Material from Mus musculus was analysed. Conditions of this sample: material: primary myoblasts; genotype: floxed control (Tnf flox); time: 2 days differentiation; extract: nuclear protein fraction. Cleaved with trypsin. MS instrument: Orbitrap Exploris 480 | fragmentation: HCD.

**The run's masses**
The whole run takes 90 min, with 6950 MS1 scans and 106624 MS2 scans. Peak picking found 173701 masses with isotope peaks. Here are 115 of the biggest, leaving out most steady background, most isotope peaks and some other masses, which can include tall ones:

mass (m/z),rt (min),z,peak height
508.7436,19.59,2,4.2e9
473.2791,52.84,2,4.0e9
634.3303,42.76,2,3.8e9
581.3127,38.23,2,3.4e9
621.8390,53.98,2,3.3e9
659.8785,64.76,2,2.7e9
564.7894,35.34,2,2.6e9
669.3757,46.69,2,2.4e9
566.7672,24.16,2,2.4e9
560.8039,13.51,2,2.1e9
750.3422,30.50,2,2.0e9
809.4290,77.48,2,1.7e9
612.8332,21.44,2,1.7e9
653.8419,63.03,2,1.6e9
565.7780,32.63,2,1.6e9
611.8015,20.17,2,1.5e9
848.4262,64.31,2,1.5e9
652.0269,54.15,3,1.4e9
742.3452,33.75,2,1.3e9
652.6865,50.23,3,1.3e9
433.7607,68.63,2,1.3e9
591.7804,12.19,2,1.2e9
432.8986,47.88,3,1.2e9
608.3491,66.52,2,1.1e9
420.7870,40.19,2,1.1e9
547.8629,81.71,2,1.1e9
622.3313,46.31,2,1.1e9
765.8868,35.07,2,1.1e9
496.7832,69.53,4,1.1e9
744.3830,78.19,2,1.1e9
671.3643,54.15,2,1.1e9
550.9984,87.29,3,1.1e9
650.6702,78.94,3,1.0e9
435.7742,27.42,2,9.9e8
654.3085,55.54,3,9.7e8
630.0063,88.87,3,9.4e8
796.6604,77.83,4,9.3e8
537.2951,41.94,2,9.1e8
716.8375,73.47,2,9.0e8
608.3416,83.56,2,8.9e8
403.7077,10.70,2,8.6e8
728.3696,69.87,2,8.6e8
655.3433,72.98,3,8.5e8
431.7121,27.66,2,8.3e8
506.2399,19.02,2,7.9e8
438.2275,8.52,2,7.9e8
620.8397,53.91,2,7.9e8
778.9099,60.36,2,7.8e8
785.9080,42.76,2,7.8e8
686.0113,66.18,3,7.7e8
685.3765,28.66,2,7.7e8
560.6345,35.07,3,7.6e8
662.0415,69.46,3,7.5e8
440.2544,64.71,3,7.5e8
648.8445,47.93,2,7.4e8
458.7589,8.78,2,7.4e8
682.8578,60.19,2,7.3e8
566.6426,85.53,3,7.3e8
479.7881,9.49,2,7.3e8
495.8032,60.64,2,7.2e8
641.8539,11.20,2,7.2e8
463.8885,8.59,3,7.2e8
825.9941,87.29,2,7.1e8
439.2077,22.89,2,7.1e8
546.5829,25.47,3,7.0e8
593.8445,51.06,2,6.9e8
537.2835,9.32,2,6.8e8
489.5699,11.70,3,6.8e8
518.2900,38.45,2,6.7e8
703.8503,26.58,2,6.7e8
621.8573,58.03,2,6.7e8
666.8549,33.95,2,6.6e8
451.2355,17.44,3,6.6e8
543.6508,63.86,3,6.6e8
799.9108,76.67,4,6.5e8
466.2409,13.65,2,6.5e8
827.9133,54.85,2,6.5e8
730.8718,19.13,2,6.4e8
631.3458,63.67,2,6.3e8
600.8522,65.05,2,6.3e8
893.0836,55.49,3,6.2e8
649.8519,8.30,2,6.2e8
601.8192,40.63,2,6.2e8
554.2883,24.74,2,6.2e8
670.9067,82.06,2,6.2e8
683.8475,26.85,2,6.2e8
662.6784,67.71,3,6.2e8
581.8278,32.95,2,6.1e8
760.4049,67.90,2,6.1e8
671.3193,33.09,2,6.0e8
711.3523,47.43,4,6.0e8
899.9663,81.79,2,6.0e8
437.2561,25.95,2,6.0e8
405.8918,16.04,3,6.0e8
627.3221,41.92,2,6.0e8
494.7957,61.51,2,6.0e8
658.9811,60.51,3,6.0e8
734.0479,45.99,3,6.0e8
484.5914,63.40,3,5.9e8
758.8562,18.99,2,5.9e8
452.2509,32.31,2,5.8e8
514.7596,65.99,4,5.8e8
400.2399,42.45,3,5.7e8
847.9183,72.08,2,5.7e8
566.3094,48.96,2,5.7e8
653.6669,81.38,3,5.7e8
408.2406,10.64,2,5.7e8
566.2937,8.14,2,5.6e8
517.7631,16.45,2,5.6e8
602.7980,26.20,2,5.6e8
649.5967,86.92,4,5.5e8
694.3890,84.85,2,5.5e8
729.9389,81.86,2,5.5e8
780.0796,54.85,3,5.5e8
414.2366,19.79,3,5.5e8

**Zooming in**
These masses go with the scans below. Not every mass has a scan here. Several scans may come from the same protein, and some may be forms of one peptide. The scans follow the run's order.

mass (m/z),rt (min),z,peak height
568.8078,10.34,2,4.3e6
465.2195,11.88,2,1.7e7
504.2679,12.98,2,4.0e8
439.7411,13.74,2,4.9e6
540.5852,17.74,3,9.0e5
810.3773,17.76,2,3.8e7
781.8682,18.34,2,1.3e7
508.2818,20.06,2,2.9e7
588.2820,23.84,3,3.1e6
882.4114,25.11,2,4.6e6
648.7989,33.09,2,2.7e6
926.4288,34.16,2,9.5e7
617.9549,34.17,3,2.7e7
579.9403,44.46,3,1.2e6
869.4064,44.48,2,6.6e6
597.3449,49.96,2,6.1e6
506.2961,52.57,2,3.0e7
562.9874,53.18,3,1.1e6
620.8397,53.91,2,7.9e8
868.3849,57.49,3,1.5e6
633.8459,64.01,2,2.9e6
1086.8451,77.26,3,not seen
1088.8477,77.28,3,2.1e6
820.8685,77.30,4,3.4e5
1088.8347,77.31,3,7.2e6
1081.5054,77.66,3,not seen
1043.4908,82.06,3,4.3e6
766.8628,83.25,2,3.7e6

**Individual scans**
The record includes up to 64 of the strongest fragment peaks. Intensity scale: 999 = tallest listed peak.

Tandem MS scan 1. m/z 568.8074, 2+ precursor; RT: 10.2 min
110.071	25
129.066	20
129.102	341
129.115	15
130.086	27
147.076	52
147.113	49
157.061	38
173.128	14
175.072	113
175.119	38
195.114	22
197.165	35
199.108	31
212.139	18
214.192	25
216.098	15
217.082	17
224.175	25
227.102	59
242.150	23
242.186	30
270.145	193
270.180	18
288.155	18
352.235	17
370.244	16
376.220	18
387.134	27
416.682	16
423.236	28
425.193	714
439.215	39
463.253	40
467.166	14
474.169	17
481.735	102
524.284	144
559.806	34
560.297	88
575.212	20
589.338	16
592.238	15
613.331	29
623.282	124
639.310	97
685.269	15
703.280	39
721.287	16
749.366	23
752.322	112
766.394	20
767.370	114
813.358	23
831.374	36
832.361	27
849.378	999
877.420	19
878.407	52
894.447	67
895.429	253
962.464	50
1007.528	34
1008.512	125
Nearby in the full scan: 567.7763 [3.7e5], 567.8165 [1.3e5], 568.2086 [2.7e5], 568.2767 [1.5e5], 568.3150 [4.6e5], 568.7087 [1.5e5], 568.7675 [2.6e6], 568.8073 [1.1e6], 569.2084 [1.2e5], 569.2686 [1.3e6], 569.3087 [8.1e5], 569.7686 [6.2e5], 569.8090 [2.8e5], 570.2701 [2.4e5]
Fragment assignments: 175.119 is y1; 423.236 is y3; 524.284 is y4; 639.310 is y5; 767.370 is y6; 895.429 is y7; 1008.512 is y8; 242.186 is b2; 370.244 is b3; 613.331 is b5; 749.366 is y6-H2O; 877.420 is y7-H2O; 878.407 is y7-NH3; 439.215 is y7-H2O++; 224.175 is b2-H2O; 352.235 is b3-H2O; 214.192 is a2; 559.806 is parent-H2O++; 560.297 is parent-NH3++; 129.115 is imm(R)
Matches:
#1 KIQQN[+0.9840]TFTR: very high
Protein: Filamin-A (Flna, Q8BTM8) (or a close relative)

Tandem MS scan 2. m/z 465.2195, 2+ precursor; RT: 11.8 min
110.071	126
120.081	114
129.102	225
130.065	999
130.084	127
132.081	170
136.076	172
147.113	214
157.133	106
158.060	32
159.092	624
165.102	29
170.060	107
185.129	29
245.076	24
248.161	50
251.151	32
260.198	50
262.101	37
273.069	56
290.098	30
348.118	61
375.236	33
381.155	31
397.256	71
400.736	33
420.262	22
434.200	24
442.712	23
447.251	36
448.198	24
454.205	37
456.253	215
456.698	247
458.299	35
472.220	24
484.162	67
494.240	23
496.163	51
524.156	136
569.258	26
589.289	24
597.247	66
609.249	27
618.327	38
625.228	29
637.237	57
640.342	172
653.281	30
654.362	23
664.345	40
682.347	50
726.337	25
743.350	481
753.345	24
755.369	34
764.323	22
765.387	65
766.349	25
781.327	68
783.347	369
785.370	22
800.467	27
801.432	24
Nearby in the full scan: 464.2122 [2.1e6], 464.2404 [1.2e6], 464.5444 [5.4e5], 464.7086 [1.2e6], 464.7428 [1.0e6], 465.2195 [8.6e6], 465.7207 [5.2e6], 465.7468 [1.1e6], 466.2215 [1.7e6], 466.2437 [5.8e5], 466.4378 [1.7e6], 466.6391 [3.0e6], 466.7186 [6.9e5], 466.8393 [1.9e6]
Fragment assignments: 147.113 is y1; 260.198 is y2; 397.256 is y3; 640.342 is y5; 743.350 is y6; 290.098 is b2; 129.102 is y1-H2O; 130.084 is y1-NH3; 262.101 is a2; 381.155 is internal NEH; 484.162 is internal CNEH; 494.240 is internal NEHL; 110.071 is imm(H); 159.092 is imm(W)
Matches:
#1 WCNEHLK: high
Protein: Filamin-A (Flna, Q8BTM8) (or a close relative)

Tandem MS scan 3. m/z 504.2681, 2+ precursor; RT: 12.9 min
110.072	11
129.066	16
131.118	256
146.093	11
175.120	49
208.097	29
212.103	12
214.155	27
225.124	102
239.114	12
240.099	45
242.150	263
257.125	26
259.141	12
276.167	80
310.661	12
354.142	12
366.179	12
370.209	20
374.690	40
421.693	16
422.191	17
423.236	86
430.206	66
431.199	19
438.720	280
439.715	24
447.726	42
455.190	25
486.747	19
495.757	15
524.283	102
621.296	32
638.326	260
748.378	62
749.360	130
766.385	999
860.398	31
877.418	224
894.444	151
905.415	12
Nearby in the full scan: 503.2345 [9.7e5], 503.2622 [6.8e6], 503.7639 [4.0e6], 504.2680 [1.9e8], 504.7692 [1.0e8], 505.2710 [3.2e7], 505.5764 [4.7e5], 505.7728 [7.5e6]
Compared with scan 1, the neutral mass is about 129.08 Da lighter. Recurring here: scan 1's y1, y3 and y4.
Fragment assignments: 175.120 is y1; 276.167 is y2; 423.236 is y3; 524.283 is y4; 638.326 is y5; 766.385 is y6; 894.444 is y7; 447.726 is y7++; 242.150 is b2; 370.209 is b3; 259.141 is y2-NH3; 621.296 is y5-NH3; 310.661 is y5-H2O++; 748.378 is y6-H2O; 749.360 is y6-NH3; 374.690 is y6-H2O++; 877.418 is y7-NH3; 438.720 is y7-H2O++; 225.124 is b2-NH3; 214.155 is a2; 495.757 is parent-NH3++; 257.125 is internal QQ
Matches:
#1 IQQNTFTR: very high
Protein: Filamin-A (Flna, Q8BTM8) (or a close relative)

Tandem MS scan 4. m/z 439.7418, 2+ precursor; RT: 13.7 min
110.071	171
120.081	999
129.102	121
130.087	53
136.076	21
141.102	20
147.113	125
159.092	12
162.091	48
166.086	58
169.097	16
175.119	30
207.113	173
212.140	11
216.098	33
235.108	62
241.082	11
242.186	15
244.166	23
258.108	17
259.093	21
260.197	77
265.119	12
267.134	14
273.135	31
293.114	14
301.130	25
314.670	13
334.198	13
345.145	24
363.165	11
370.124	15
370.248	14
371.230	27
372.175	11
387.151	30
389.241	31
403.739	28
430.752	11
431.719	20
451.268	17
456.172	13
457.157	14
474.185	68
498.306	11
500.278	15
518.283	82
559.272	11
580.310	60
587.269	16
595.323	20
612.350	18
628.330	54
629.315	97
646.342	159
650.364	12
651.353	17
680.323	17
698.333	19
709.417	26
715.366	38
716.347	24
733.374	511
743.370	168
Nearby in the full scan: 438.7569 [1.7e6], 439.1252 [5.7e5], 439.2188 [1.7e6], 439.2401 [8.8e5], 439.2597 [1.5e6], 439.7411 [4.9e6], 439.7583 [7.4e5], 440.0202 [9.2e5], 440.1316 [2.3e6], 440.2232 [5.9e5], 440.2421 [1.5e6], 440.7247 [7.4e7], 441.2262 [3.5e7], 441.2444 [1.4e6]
Fragment assignments: 166.086 is y1; 267.134 is y2; 242.186 is b2; 370.248 is b3; 498.306 is b4; 612.350 is b5; 363.165 is y3-H2O; 595.323 is b5-NH3; 120.081 is imm(F)
Matches:
#1 KIQQNTF: moderate
Protein: Filamin-A (Flna, Q8BTM8) (or a close relative), if the peptide is right

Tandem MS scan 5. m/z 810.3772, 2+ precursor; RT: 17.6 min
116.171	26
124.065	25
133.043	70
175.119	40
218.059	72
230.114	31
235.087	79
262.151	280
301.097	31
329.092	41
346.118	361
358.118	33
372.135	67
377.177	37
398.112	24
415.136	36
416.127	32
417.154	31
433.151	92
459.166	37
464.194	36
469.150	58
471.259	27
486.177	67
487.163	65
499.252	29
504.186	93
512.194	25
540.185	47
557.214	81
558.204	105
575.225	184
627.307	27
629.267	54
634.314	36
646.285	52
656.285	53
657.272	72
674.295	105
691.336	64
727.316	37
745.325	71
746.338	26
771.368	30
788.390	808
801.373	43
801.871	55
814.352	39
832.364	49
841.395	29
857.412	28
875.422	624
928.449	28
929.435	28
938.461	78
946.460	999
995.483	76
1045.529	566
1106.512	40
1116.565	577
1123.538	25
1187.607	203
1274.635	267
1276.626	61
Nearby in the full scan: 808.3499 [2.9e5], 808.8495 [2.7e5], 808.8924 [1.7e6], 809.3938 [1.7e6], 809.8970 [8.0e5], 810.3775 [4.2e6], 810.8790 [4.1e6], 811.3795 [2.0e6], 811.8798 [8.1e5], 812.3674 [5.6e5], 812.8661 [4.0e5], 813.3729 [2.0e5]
Fragment assignments: 175.119 is y1; 262.151 is y2; 377.177 is y3; 634.314 is y6; 691.336 is y7; 788.390 is y8; 875.422 is y9; 946.460 is y10; 1045.529 is y11; 1116.565 is y12; 1187.607 is y13; 1274.635 is y14; 218.059 is b2; 346.118 is b3; 433.151 is b4; 504.186 is b5; 575.225 is b6; 674.295 is b7; 745.325 is b8; 832.364 is b9; 771.368 is y8-NH3; 857.412 is y9-H2O; 928.449 is y10-H2O; 929.435 is y10-NH3; 329.092 is b3-NH3; 415.136 is b4-H2O; 416.127 is b4-NH3; 486.177 is b5-H2O; 487.163 is b5-NH3; 557.214 is b6-H2O; 558.204 is b6-NH3; 656.285 is b7-H2O; 657.272 is b7-NH3; 727.316 is b8-H2O; 814.352 is b9-H2O; 133.043 is a1; 801.373 is parent-H2O++; 801.871 is parent-NH3++; 230.114 is internal SAA
Matches:
#1 C[+57.0215]GQSAAVASPGGSIDSR: very high
Protein: Filamin-A (Flna, Q8BTM8)

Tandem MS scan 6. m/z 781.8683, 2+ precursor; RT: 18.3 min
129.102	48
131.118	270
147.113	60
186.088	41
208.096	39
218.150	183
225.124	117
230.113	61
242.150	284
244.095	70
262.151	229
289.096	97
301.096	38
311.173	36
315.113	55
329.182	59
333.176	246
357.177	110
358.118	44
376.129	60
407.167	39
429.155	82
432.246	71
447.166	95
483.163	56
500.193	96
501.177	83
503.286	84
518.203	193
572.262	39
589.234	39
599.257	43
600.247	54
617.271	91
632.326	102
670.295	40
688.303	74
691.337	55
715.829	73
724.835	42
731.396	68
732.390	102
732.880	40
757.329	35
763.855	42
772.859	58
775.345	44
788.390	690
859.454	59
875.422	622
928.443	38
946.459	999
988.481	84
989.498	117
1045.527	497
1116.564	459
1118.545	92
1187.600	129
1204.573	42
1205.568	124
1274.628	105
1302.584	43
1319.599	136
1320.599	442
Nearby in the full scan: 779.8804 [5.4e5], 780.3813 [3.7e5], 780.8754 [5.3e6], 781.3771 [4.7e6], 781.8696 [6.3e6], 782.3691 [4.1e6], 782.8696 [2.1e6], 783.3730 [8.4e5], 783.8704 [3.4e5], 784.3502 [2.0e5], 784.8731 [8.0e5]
Against scan 5, this peptide measures about 57.02 Da lighter. Recurring here: scan 5's y7, y8, y9, y10, y11, y12, y13 and y14. Moved by the same mass: that scan's b3 to 289.096, b4 to 376.129, b5 to 447.166, b6 to 518.203, b7 to 617.271.
Fragment assignments: 262.151 is y2; 691.337 is y7; 788.390 is y8; 875.422 is y9; 946.459 is y10; 1045.527 is y11; 1116.564 is y12; 1187.600 is y13; 1274.628 is y14; 289.096 is b3; 376.129 is b4; 447.166 is b5; 518.203 is b6; 617.271 is b7; 688.303 is b8; 775.345 is b9; 928.443 is y10-H2O; 358.118 is b4-H2O; 429.155 is b5-H2O; 500.193 is b6-H2O; 501.177 is b6-NH3; 599.257 is b7-H2O; 600.247 is b7-NH3; 670.295 is b8-H2O; 757.329 is b9-H2O; 772.859 is parent-H2O++; 186.088 is internal GQ; 230.113 is internal SAA; 242.150 is internal AAV; 329.182 is internal SAAV
Matches:
#1 CGQSAAVASPGGSIDSR: very high
Protein: Filamin-A (Flna, Q8BTM8)

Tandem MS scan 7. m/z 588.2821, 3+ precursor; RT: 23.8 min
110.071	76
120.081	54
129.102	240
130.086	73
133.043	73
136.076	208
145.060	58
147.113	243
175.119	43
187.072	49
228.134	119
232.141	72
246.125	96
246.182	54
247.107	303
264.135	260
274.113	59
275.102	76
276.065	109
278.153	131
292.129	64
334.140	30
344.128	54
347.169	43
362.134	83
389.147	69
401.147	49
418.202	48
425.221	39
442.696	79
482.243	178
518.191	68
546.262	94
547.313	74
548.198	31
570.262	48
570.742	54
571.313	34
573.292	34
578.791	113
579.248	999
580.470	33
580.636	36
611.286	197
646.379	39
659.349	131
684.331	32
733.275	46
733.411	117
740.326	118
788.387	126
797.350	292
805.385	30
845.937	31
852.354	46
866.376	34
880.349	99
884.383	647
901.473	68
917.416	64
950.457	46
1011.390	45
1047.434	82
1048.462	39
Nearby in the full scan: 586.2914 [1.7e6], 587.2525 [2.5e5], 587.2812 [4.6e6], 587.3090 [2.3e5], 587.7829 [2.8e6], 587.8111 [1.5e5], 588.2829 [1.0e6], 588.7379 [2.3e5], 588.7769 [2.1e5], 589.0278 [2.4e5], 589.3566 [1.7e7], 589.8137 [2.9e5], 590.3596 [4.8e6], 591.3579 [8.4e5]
Fragment assignments: 147.113 is y1; 246.182 is y2; 547.313 is y5; 646.379 is y6; 733.411 is y7; 950.457 is y9; 228.134 is b2; 684.331 is b6; 129.102 is y1-H2O; 130.086 is y1-NH3; 133.043 is imm(C(cam))
Matches:
#1 VQVQDNEGC[+57.0215]SVEATVK: high
Protein: Filamin-A (Flna, Q8BTM8)
Likely co-fragmented peptide: QYSGEEGFMK (2+, m/z 588.26): 278.153 is y2; 292.129 is b2; 425.221 is y3; 482.243 is y4; 611.286 is y5; 740.326 is y6; 797.350 is y7; 884.383 is y8

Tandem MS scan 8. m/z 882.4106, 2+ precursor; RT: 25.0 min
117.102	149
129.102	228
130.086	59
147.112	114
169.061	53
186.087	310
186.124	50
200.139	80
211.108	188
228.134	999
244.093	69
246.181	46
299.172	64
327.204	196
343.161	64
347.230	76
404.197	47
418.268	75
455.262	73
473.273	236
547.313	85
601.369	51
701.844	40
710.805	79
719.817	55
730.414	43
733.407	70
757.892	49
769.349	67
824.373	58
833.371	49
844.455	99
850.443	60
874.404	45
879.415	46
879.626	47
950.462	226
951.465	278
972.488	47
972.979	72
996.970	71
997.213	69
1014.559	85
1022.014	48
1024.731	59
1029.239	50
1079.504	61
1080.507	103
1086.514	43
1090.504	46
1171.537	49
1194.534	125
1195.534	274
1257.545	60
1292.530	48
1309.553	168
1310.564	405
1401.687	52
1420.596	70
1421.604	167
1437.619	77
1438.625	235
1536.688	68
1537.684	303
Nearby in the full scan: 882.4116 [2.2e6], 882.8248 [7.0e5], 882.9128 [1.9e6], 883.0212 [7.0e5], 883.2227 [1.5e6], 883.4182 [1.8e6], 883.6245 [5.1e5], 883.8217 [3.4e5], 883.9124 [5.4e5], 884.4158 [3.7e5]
Relative to scan 7, this peptide measures about 0.98 Da heavier. The peaks in common include scan 7's b2, y1, y2, y5, y7 and y9.
Fragment assignments: 147.112 is y1; 246.181 is y2; 347.230 is y3; 418.268 is y4; 547.313 is y5; 733.407 is y7; 950.462 is y9; 1079.504 is y10; 1194.534 is y11; 1309.553 is y12; 1437.619 is y13; 1536.688 is y14; 228.134 is b2; 327.204 is b3; 455.262 is b4; 129.102 is y1-H2O; 130.086 is y1-NH3; 1292.530 is y12-NH3; 1420.596 is y13-NH3; 710.805 is y13-NH3++; 824.373 is y15-NH3++; 211.108 is b2-NH3; 200.139 is a2; 244.093 is internal QD; 343.161 is internal VQD
Matches:
#1 VQVQDN[+0.9840]EGC[+57.0215]SVEATVK: very high
Protein: Filamin-A (Flna, Q8BTM8)

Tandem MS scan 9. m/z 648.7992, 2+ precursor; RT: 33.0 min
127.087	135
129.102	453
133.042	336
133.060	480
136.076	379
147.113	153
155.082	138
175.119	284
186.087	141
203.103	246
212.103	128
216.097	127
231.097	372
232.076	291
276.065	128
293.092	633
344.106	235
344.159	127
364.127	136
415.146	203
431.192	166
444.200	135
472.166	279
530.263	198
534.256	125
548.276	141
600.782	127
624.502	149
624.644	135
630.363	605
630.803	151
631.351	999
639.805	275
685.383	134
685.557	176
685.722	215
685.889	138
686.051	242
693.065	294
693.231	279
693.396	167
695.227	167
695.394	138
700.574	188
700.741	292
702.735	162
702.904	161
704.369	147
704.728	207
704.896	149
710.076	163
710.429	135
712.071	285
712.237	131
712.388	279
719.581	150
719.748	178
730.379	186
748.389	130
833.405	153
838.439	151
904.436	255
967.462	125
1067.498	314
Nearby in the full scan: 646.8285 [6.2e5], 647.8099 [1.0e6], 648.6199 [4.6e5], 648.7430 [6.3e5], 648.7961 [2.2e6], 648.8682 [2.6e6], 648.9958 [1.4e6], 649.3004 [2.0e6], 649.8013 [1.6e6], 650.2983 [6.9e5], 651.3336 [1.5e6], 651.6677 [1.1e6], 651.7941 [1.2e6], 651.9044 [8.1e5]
Fragment assignments: 133.060 is y1; 293.092 is y2; 364.127 is y3; 548.276 is b5; 748.389 is b7; 276.065 is y2-NH3; 431.192 is b4-H2O; 530.263 is b5-H2O; 730.379 is b7-H2O; 639.805 is parent-H2O++; 133.042 is imm(C(cam)); 136.076 is imm(Y)
Matches:
#1 SPYTVTVGQAC[+57.0215]N: high
Protein: Filamin-A (Flna, Q8BTM8)

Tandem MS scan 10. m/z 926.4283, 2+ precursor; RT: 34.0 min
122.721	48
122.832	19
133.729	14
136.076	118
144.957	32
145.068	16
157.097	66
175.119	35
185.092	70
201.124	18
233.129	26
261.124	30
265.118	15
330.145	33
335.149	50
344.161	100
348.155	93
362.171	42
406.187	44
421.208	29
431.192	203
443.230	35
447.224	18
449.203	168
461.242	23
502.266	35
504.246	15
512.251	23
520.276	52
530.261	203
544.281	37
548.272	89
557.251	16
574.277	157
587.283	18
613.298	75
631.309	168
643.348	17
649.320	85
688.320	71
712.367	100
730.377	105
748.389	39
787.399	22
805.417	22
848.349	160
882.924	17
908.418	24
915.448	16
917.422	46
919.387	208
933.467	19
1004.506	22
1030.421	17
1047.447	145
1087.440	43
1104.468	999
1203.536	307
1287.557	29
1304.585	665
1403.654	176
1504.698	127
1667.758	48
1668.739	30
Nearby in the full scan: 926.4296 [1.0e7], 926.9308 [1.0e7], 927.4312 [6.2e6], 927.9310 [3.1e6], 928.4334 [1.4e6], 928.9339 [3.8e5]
Against scan 9, this peptide measures about 555.26 Da heavier. The peaks in common include that scan's b5 and b7. Moved by the same mass: scan 9's y1 to 688.320 (y6 here), y2 to 848.349 (y7 here), y3 to 919.387 (y8 here).
Fragment assignments: 175.119 is y1; 335.149 is y2; 406.187 is y3; 574.277 is y5; 688.320 is y6; 848.349 is y7; 919.387 is y8; 1047.447 is y9; 1104.468 is y10; 1203.536 is y11; 1304.585 is y12; 1403.654 is y13; 1504.698 is y14; 1667.758 is y15; 185.092 is b2; 348.155 is b3; 449.203 is b4; 548.272 is b5; 649.320 is b6; 748.389 is b7; 933.467 is b9; 1004.506 is b10; 557.251 is y5-NH3; 1030.421 is y9-NH3; 1087.440 is y10-NH3; 1287.557 is y12-NH3; 330.145 is b3-H2O; 431.192 is b4-H2O; 530.261 is b5-H2O; 631.309 is b6-H2O; 730.377 is b7-H2O; 787.399 is b8-H2O; 157.097 is a2; 421.208 is a4; 520.276 is a5; 917.422 is parent-H2O++; 201.124 is internal TV; 233.129 is internal PY-CO; 261.124 is internal PY; 265.118 is internal YT; 344.161 is internal PYT-H2O; 362.171 is internal PYT; 461.242 is internal PYTV; 136.076 is imm(Y)
Matches:
#1 SPYTVTVGQAC[+57.0215]NPAAC[+57.0215]R: very high
Protein: Filamin-A (Flna, Q8BTM8)

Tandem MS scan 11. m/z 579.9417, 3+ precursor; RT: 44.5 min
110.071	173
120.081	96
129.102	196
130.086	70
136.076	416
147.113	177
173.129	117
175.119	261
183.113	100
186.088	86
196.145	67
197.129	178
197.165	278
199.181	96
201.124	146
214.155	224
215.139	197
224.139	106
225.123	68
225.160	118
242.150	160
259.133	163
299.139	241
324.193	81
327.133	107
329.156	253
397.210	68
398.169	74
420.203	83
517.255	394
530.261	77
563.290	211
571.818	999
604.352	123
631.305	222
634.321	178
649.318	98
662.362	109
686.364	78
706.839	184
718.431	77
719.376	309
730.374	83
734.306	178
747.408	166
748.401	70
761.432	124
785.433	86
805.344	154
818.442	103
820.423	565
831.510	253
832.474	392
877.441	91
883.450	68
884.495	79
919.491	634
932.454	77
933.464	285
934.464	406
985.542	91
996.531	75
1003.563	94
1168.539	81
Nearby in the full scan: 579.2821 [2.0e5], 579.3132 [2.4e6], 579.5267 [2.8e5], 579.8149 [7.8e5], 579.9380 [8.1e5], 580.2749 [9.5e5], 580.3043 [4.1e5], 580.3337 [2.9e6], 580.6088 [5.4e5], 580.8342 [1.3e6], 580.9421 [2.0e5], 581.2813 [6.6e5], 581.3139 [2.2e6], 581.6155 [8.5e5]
Against scan 10, this peptide measures about 114.04 Da lighter. Shared peaks include scan 10's b6, b9 and y1. Moved by the same mass: scan 10's y7 to 734.306, y8 to 805.344.
Fragment assignments: 175.119 is y1; 420.203 is y4; 517.255 is y5; 259.133 is y5++; 631.305 is y6; 734.306 is y7; 805.344 is y8; 649.318 is b6; 933.464 is b9; 530.261 is b5-H2O; 730.374 is b7-H2O; 136.076 is imm(Y)
Matches:
#1 SPYTVTVGQACNPAACR: very high
Protein: Filamin-A (Flna, Q8BTM8)

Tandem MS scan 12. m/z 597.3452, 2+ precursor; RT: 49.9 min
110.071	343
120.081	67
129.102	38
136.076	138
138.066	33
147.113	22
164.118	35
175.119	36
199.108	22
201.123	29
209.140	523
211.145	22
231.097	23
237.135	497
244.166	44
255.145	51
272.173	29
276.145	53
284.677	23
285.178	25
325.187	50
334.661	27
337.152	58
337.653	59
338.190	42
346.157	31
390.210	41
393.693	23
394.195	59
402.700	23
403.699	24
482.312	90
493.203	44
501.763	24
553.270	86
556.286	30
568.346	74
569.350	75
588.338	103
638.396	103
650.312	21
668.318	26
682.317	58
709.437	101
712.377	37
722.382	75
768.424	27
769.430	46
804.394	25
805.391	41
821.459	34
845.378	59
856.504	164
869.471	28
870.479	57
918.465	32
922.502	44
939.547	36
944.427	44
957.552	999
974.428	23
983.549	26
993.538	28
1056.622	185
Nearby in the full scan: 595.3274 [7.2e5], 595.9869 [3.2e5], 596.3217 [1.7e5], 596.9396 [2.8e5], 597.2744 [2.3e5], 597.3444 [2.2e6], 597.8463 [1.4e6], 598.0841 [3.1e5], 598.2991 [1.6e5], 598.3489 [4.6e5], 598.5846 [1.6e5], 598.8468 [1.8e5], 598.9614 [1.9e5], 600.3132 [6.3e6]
Fragment assignments: 175.119 is y1; 272.173 is y2; 482.312 is y4; 638.396 is y6; 709.437 is y7; 856.504 is y8; 957.552 is y9; 1056.622 is y10; 237.135 is b2; 556.286 is b5; 712.377 is b7; 255.145 is y2-NH3; 939.547 is y9-H2O; 209.140 is a2; 588.338 is parent-H2O++; 201.123 is internal VT; 211.145 is internal PI; 325.187 is internal AGVP; 110.071 is imm(H); 120.081 is imm(F)
Matches:
#1 HVTFAGVPIPR: very high
Protein: Filamin-A (Flna, Q8BTM8)

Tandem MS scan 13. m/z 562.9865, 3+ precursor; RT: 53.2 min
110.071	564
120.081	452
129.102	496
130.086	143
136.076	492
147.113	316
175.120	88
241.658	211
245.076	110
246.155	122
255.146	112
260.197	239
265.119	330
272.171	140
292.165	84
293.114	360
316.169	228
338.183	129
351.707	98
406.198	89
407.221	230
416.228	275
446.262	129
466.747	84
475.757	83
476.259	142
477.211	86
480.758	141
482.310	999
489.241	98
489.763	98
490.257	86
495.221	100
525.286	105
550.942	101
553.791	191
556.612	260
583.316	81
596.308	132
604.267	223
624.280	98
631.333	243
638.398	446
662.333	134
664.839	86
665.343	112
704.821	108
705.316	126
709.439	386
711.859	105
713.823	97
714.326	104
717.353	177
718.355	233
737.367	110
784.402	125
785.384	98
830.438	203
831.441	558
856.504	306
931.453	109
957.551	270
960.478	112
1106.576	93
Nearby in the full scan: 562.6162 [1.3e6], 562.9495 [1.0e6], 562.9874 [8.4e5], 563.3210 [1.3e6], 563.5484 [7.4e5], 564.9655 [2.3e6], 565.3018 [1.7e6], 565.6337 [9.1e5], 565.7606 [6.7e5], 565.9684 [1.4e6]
Compared with scan 12, the neutral mass is about 493.26 Da heavier. The peaks in common include that scan's y1, y2, y4, y6, y7, y8 and y9.
Fragment assignments: 175.120 is y1; 272.171 is y2; 482.310 is y4; 241.658 is y4++; 638.398 is y6; 709.439 is y7; 856.504 is y8; 957.551 is y9; 631.333 is b6; 316.169 is b6++; 831.441 is b8; 416.228 is b8++; 489.763 is b9++; 525.286 is b10++; 1106.576 is b11; 553.791 is b11++; 255.146 is y2-NH3; 476.259 is b5-H2O; 407.221 is b8-H2O++; 480.758 is b9-H2O++; 129.102 is a2; 338.183 is internal VHT; 110.071 is imm(H); 120.081 is imm(F)
Matches:
#1 GVHTVHVTFAGVPIPR: very high
Protein: Filamin-A (Flna, Q8BTM8)

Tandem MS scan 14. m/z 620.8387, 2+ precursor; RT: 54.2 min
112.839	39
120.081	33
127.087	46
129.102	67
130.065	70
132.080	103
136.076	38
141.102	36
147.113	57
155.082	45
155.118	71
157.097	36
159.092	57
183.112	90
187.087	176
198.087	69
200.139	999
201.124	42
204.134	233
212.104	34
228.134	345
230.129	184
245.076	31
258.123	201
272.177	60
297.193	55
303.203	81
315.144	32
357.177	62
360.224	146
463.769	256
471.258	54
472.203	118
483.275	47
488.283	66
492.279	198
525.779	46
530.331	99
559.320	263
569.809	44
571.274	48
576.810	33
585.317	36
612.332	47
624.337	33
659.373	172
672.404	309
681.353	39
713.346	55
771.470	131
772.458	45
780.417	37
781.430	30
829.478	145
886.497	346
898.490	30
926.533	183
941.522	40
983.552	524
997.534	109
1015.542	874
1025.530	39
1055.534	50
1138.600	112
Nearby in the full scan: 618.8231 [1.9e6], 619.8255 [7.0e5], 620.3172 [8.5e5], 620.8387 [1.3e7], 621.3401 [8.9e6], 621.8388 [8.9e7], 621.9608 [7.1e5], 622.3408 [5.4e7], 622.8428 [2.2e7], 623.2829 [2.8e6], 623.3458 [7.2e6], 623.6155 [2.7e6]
Fragment assignments: 147.113 is y1; 204.134 is y2; 303.203 is y3; 530.331 is y6; 659.373 is y7; 772.458 is y8; 829.478 is y9; 926.533 is y10; 463.769 is y10++; 983.552 is y11; 492.279 is y11++; 585.317 is y12++; 258.123 is b2; 315.144 is b3; 129.102 is y1-H2O; 483.275 is y11-H2O++; 576.810 is y12-NH3++; 230.129 is a2; 612.332 is parent-NH3++; 212.104 is internal GPG; 228.134 is internal GGI; 357.177 is internal GLEG; 159.092 is imm(W)
Matches:
#1 AWGPGLEGGIVGK: very high
Protein: Filamin-A (Flna, Q8BTM8)

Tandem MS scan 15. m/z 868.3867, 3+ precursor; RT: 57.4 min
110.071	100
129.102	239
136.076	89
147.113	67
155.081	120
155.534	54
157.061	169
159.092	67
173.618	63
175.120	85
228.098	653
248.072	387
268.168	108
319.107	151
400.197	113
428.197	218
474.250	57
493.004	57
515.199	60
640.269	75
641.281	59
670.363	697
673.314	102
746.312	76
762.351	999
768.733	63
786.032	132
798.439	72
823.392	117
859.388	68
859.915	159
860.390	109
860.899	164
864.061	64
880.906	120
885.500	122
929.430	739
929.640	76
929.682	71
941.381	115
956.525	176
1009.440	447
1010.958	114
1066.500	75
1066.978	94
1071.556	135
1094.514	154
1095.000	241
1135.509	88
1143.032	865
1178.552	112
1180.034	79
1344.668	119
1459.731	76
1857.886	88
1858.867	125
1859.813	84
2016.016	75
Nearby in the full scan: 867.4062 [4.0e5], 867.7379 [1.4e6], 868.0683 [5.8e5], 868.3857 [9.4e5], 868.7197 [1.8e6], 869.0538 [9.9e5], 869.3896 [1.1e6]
Fragment assignments: 175.120 is y1; 474.250 is y4; 670.363 is y6; 885.500 is y8; 956.525 is y9; 1071.556 is y10; 1344.668 is y12; 823.392 is y14++; 880.906 is y15++; 1857.886 is y16; 929.430 is y16++; 1009.440 is y17++; 1094.514 is y19++; 1143.032 is y20++; 762.351 is y20+++; 1178.552 is y21++; 786.032 is y21+++; 248.072 is b2; 319.107 is b3; 155.081 is internal PG; 268.168 is internal PGL; 428.197 is internal PGLC[+57.0215]; 159.092 is imm(W)
Matches:
#1 SC[+57.0215]APGLC[+57.0215]PDWDSWDASKPVNNAR: very high
Protein: Filamin-A (Flna, Q8BTM8)

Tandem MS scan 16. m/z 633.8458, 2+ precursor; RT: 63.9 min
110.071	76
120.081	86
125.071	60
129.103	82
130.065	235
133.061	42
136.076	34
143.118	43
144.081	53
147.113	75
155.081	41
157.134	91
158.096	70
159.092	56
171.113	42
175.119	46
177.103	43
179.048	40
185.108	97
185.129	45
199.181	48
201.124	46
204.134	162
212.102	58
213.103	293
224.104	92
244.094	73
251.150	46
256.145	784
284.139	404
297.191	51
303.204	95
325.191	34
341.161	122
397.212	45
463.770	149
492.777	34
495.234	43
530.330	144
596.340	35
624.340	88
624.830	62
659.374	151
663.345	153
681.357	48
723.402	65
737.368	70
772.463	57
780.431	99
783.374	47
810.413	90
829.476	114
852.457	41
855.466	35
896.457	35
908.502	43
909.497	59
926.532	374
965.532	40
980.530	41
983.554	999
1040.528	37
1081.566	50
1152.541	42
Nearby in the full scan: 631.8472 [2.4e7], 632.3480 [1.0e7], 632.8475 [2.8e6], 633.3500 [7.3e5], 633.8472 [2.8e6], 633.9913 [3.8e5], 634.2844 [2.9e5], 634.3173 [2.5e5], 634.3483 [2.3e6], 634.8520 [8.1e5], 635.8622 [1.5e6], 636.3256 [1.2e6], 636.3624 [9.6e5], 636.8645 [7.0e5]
Relative to scan 14, the neutral mass is about 26.01 Da heavier. The peaks in common include that scan's y3, y6, y7, y8, y9, y10, y10++ and y11. Moved by the same mass: that scan's b2 to 284.139, b3 to 341.161.
Fragment assignments: 147.113 is y1; 204.134 is y2; 303.204 is y3; 530.330 is y6; 659.374 is y7; 772.463 is y8; 829.476 is y9; 926.532 is y10; 463.770 is y10++; 983.554 is y11; 284.139 is b2; 341.161 is b3; 495.234 is b5; 737.368 is b7; 129.103 is y1-H2O; 909.497 is y10-NH3; 256.145 is a2; 143.118 is internal GL-CO; 155.081 is internal GP; 171.113 is internal GL; 212.102 is internal GPG; 244.094 is internal EGG; 159.092 is imm(W)
Matches:
#1 [+26.0157]-AWGPGLEGGIVGK: moderate
Protein: Filamin-A (Flna, Q8BTM8), if the peptide is right

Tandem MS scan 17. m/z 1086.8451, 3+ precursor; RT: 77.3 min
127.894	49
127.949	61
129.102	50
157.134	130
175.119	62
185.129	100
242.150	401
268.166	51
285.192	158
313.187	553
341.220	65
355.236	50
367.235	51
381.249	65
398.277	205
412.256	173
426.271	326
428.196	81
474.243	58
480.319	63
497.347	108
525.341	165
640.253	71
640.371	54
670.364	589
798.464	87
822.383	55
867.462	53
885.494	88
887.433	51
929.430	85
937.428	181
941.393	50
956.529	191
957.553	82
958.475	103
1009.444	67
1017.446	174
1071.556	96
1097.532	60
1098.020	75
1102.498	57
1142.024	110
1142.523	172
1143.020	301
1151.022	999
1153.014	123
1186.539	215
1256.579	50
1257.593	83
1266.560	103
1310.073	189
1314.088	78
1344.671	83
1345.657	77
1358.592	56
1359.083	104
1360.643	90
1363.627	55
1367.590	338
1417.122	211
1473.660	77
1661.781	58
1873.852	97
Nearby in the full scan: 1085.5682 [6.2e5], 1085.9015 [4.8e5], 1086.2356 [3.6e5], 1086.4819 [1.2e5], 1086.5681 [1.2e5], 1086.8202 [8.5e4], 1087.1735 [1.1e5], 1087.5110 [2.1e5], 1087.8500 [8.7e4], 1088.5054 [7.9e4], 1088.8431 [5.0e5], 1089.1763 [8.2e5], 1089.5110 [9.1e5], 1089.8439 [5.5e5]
Fragment assignments: 175.119 is y1; 474.243 is y4; 670.364 is y6; 798.464 is y7; 885.494 is y8; 956.529 is y9; 1071.556 is y10; 1344.671 is y12; 1661.781 is y14; 1873.852 is y16; 937.428 is y16++; 1017.446 is y17++; 1102.498 is y19++; 1151.022 is y20++; 1186.539 is y21++; 1266.560 is y22++; 1310.073 is y23++; 1367.590 is y24++; 1417.122 is y25++; 1473.660 is y26++; 185.129 is b2; 242.150 is b3; 313.187 is b4; 426.271 is b5; 525.341 is b6; 640.371 is b7; 887.433 is b9; 958.475 is b10; 822.383 is y14-H2O++; 1142.024 is y20-H2O++; 1142.523 is y20-NH3++; 1358.592 is y24-H2O++; 1359.083 is y24-NH3++; 157.134 is a2; 285.192 is a4; 398.277 is a5; 497.347 is a6; 268.166 is internal PGL; 341.220 is internal GALV; 355.236 is internal LGAL; 412.256 is internal SKPV; 428.196 is internal PGLC[+57.0215]; 1143.020 is y20-NH3++ M+1
Matches:
#1 ALGALVDSC[+57.0215]APGLC[+57.0215]PDW[+15.9949]DSWDASKPVNNAR: very low
#2 ALGALVDSC[+57.0215]APGLC[+57.0215]P[+15.9949]DWDSWDASKPVNNAR: very low
#3 ALGALVDSC[+57.0215]APGLC[+57.0215]PDWDSW[+15.9949]DASKPVNNAR: very low
Positional isomers that this scan does not fully resolve.
Protein: Filamin-A (Flna, Q8BTM8), if the peptide is right

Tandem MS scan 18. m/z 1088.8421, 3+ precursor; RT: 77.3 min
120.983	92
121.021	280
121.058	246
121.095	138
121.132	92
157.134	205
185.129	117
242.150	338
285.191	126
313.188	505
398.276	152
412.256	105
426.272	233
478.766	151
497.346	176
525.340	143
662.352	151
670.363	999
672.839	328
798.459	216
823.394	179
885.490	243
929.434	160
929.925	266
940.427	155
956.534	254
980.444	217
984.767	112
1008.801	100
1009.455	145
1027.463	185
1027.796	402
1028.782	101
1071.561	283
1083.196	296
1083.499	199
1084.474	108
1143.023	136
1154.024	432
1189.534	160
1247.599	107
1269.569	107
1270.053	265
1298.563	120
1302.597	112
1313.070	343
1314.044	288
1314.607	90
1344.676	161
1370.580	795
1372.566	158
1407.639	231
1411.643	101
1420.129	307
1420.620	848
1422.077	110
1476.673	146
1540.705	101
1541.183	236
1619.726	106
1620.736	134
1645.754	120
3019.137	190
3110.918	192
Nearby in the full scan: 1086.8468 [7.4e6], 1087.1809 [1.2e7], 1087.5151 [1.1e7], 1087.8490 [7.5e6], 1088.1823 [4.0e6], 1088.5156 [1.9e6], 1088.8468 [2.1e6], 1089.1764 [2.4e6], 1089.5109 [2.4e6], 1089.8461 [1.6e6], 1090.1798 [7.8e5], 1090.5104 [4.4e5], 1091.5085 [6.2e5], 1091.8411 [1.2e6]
Fragment assignments: no ion series assigned
Matches: unidentified

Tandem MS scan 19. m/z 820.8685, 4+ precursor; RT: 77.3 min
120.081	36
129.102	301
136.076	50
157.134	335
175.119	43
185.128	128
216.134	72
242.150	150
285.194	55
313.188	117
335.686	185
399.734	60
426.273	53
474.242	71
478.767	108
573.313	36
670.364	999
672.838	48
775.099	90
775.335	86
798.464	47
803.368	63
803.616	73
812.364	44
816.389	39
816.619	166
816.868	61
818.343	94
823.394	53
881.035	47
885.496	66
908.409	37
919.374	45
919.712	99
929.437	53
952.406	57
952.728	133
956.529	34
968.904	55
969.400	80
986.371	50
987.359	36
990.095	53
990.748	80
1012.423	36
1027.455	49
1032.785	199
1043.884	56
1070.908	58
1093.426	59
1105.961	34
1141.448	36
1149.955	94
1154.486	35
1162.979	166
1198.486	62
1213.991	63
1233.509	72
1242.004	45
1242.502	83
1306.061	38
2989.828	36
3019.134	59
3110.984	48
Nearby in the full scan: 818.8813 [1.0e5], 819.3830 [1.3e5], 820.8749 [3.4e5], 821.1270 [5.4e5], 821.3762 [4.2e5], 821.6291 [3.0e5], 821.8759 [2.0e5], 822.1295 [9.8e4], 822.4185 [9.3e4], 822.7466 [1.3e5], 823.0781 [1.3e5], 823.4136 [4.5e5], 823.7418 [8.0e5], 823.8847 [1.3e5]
Against scan 15, the neutral mass is about 677.31 Da heavier. The peaks in common include that scan's y1, y4, y6, y8, y9, y14++ and y16++.
Fragment assignments: 175.119 is y1; 474.242 is y4; 573.313 is y5; 670.364 is y6; 335.686 is y6++; 798.464 is y7; 399.734 is y7++; 885.496 is y8; 956.529 is y9; 478.767 is y9++; 672.838 is y12++; 823.394 is y14++; 929.437 is y16++; 919.374 is y24+++; 952.406 is y25+++; 990.095 is y26+++; 1032.785 is y28+++; 185.128 is b2; 242.150 is b3; 313.188 is b4; 426.273 is b5; 1306.061 is b24++; 157.134 is a2; 285.194 is a4; 816.619 is parent-NH3++++; 216.134 is internal SK; 816.868 is parent-NH3++++ M+1; 919.712 is y24+++ M+1
Matches:
#1 ALGALVDSC[+57.0215]APGLC[+57.0215]PDWDSWDASKPVNNAR and a calcium ion in place of two protons (+37.947 Da), position not fixed by the fragments: high
Protein: Filamin-A (Flna, Q8BTM8)

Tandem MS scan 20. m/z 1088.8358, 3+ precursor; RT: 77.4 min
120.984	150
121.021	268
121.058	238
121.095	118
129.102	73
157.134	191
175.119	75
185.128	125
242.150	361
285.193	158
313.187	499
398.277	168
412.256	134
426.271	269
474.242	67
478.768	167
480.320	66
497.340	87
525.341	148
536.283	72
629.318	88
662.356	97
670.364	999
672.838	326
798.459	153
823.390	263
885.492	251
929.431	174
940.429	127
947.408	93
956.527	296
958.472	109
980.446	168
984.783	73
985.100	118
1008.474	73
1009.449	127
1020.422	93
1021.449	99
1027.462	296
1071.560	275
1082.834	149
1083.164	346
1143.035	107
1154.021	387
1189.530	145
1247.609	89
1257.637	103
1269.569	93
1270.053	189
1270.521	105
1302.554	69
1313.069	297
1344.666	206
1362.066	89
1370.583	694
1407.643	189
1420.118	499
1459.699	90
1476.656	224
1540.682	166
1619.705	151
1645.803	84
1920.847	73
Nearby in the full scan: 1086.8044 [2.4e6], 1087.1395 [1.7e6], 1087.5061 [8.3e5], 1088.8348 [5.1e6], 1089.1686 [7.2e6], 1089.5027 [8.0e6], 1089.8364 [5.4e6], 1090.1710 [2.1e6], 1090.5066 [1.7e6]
Fragment assignments: no ion series assigned
Matches: no reliable match

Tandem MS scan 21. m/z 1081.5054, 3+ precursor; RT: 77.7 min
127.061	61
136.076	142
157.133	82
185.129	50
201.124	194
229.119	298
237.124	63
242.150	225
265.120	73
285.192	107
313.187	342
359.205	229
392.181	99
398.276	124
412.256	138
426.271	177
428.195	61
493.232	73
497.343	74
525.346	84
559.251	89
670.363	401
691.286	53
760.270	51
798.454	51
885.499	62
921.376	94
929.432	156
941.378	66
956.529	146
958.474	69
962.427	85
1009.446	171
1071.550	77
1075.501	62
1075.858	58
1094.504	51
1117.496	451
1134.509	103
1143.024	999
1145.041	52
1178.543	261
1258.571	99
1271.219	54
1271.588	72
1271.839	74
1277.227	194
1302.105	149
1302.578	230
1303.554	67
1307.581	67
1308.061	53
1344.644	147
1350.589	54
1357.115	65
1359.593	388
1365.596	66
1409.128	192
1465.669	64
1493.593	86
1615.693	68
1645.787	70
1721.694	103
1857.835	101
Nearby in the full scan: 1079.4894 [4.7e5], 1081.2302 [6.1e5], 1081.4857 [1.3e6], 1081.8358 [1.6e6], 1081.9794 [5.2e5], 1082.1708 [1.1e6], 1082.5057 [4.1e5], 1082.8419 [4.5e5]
Relative to scan 19, the neutral mass is about 37.95 Da lighter. Recurring here: that scan's b3, b4, b5, y6, y7, y8, y9 and y16++.
Fragment assignments: 670.363 is y6; 798.454 is y7; 885.499 is y8; 956.529 is y9; 1071.550 is y10; 1344.644 is y12; 1645.787 is y14; 1857.835 is y16; 929.432 is y16++; 1009.446 is y17++; 1094.504 is y19++; 1143.024 is y20++; 1178.543 is y21++; 1258.571 is y22++; 1359.593 is y24++; 1409.128 is y25++; 1465.669 is y26++; 185.129 is b2; 242.150 is b3; 313.187 is b4; 426.271 is b5; 525.346 is b6; 958.474 is b10; 1134.509 is y20-NH3++; 1350.589 is y24-H2O++; 157.133 is a2; 285.192 is a4; 398.276 is a5; 497.343 is a6; 1075.501 is parent-H2O+++; 412.256 is internal SKPV; 428.195 is internal PGLC[+57.0215]
Matches:
#1 ALGALVDSC[+57.0215]APGLC[+57.0215]PDWDSWDASKPVNNAR: very high
Protein: Filamin-A (Flna, Q8BTM8)

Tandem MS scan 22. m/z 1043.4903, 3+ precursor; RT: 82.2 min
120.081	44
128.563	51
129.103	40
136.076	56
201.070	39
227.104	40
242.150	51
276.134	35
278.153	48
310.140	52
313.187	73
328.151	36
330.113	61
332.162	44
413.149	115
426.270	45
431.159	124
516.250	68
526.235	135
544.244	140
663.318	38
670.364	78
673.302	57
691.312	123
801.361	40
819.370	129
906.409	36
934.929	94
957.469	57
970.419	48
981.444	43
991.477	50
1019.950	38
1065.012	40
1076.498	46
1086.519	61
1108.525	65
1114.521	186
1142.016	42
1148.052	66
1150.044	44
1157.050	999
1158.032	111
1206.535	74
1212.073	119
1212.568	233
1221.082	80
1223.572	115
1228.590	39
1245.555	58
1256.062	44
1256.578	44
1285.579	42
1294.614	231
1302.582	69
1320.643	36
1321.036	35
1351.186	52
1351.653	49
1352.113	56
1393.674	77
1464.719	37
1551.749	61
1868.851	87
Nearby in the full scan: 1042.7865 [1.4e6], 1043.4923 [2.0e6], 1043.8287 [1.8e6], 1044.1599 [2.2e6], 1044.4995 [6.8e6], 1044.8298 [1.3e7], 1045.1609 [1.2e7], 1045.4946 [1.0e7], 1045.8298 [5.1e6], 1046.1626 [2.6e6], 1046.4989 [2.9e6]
Relative to scan 21, the neutral mass is about 114.05 Da lighter. The peaks in common include that scan's b3, b4, b5 and y6. Shifted by that mass, divided by the ion's charge: that scan's y24++ to 1302.582, y25++ to 1352.113.
Fragment assignments: 670.364 is y6; 1114.521 is y20++; 1150.044 is y21++; 1302.582 is y24++; 1352.113 is y25++; 242.150 is b3; 313.187 is b4; 426.270 is b5
Matches:
#1 ALGALVDSCAPGLCPDWDSWDASKPVNNAR: low
Protein: Filamin-A (Flna, Q8BTM8), if the peptide is right

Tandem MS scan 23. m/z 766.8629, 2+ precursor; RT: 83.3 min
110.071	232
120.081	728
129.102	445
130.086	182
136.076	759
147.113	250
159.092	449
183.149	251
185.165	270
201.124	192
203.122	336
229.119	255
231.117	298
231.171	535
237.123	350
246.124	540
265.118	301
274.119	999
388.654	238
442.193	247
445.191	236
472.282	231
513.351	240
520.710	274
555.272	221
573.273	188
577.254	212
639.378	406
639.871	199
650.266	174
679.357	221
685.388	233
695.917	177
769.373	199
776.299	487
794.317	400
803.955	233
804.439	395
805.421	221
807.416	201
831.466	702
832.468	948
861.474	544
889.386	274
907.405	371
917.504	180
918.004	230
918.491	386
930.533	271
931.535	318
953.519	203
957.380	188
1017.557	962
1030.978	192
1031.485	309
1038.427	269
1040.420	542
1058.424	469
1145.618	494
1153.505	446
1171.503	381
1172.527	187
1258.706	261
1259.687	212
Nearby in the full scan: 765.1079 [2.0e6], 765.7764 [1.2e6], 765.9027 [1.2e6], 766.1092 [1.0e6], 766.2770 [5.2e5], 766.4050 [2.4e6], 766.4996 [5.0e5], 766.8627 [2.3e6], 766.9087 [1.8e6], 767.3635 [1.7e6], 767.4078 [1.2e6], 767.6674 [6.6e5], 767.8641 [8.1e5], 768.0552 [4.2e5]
Fragment assignments: 231.171 is y2; 265.118 is b2; 650.266 is b6; 794.317 is b8; 957.380 is b9; 1058.424 is b10; 1171.503 is b11; 776.299 is b8-H2O; 1040.420 is b10-H2O; 1153.505 is b11-H2O; 237.123 is a2; 136.076 is imm(Y)
Matches:
#1 YTPC[+57.0215]GAGSYTIMVL: very high
Protein: Filamin-A (Flna, Q8BTM8)

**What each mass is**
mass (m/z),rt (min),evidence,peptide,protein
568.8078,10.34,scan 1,KIQQN[+0.9840]TFTR,Flna (or a close relative)
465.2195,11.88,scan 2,WCNEHLK,Flna (or a close relative)
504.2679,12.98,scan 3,IQQNTFTR,Flna (or a close relative)
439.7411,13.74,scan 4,KIQQNTF (uncertain),"Flna (or a close relative), if the peptide is right"
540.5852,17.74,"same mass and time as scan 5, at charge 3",C[+57.0215]GQSAAVASPGGSIDSR,Flna
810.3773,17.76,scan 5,C[+57.0215]GQSAAVASPGGSIDSR,Flna
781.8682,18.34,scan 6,CGQSAAVASPGGSIDSR,Flna
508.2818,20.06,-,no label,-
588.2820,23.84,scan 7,VQVQDNEGC[+57.0215]SVEATVK,Flna
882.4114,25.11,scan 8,VQVQDN[+0.9840]EGC[+57.0215]SVEATVK,Flna
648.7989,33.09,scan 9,SPYTVTVGQAC[+57.0215]N,Flna
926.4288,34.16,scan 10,SPYTVTVGQAC[+57.0215]NPAAC[+57.0215]R,Flna
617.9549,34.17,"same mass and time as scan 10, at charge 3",SPYTVTVGQAC[+57.0215]NPAAC[+57.0215]R,Flna
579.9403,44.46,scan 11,SPYTVTVGQACNPAACR,Flna
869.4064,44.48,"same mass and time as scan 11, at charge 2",SPYTVTVGQACNPAACR,Flna
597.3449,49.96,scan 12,HVTFAGVPIPR,Flna
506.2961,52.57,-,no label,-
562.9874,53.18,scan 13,GVHTVHVTFAGVPIPR,Flna
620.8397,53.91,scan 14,AWGPGLEGGIVGK,Flna
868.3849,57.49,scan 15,SC[+57.0215]APGLC[+57.0215]PDWDSWDASKPVNNAR,Flna
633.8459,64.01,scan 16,[+26.0157]-AWGPGLEGGIVGK (uncertain),"Flna, if the peptide is right"
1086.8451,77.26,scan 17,ALGALVDSC[+57.0215]APGLC[+57.0215]PDW[+15.9949]DSWDASKPVNNAR (only a guess),"Flna, if the peptide is right"
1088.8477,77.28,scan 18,no label,-
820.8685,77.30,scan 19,"ALGALVDSC[+57.0215]APGLC[+57.0215]PDWDSWDASKPVNNAR, carrying a calcium ion in place of two protons (+37.947 Da) at an undetermined site",Flna
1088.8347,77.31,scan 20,no label,-
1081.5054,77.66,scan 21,ALGALVDSC[+57.0215]APGLC[+57.0215]PDWDSWDASKPVNNAR,Flna
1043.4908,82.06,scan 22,ALGALVDSCAPGLCPDWDSWDASKPVNNAR (uncertain),"Flna, if the peptide is right"
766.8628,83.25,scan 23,YTPC[+57.0215]GAGSYTIMVL,Flna

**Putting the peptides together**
- Scans 1, 2, 3, 5, 6, 7, 8, 9, 10, 11, 12, 13, 14, 15, 19, 21 and 23: 13 peptides of Filamin-A (Flna, Q8BTM8). These scans cover residues 8-24, 43-58, 197-226, 452-484, 581-593, 709-724 and 838-851 of its 2647 residues. 3 of the peptides could also come from a close relative. Scans 4, 16, 17 and 22 may belong here too.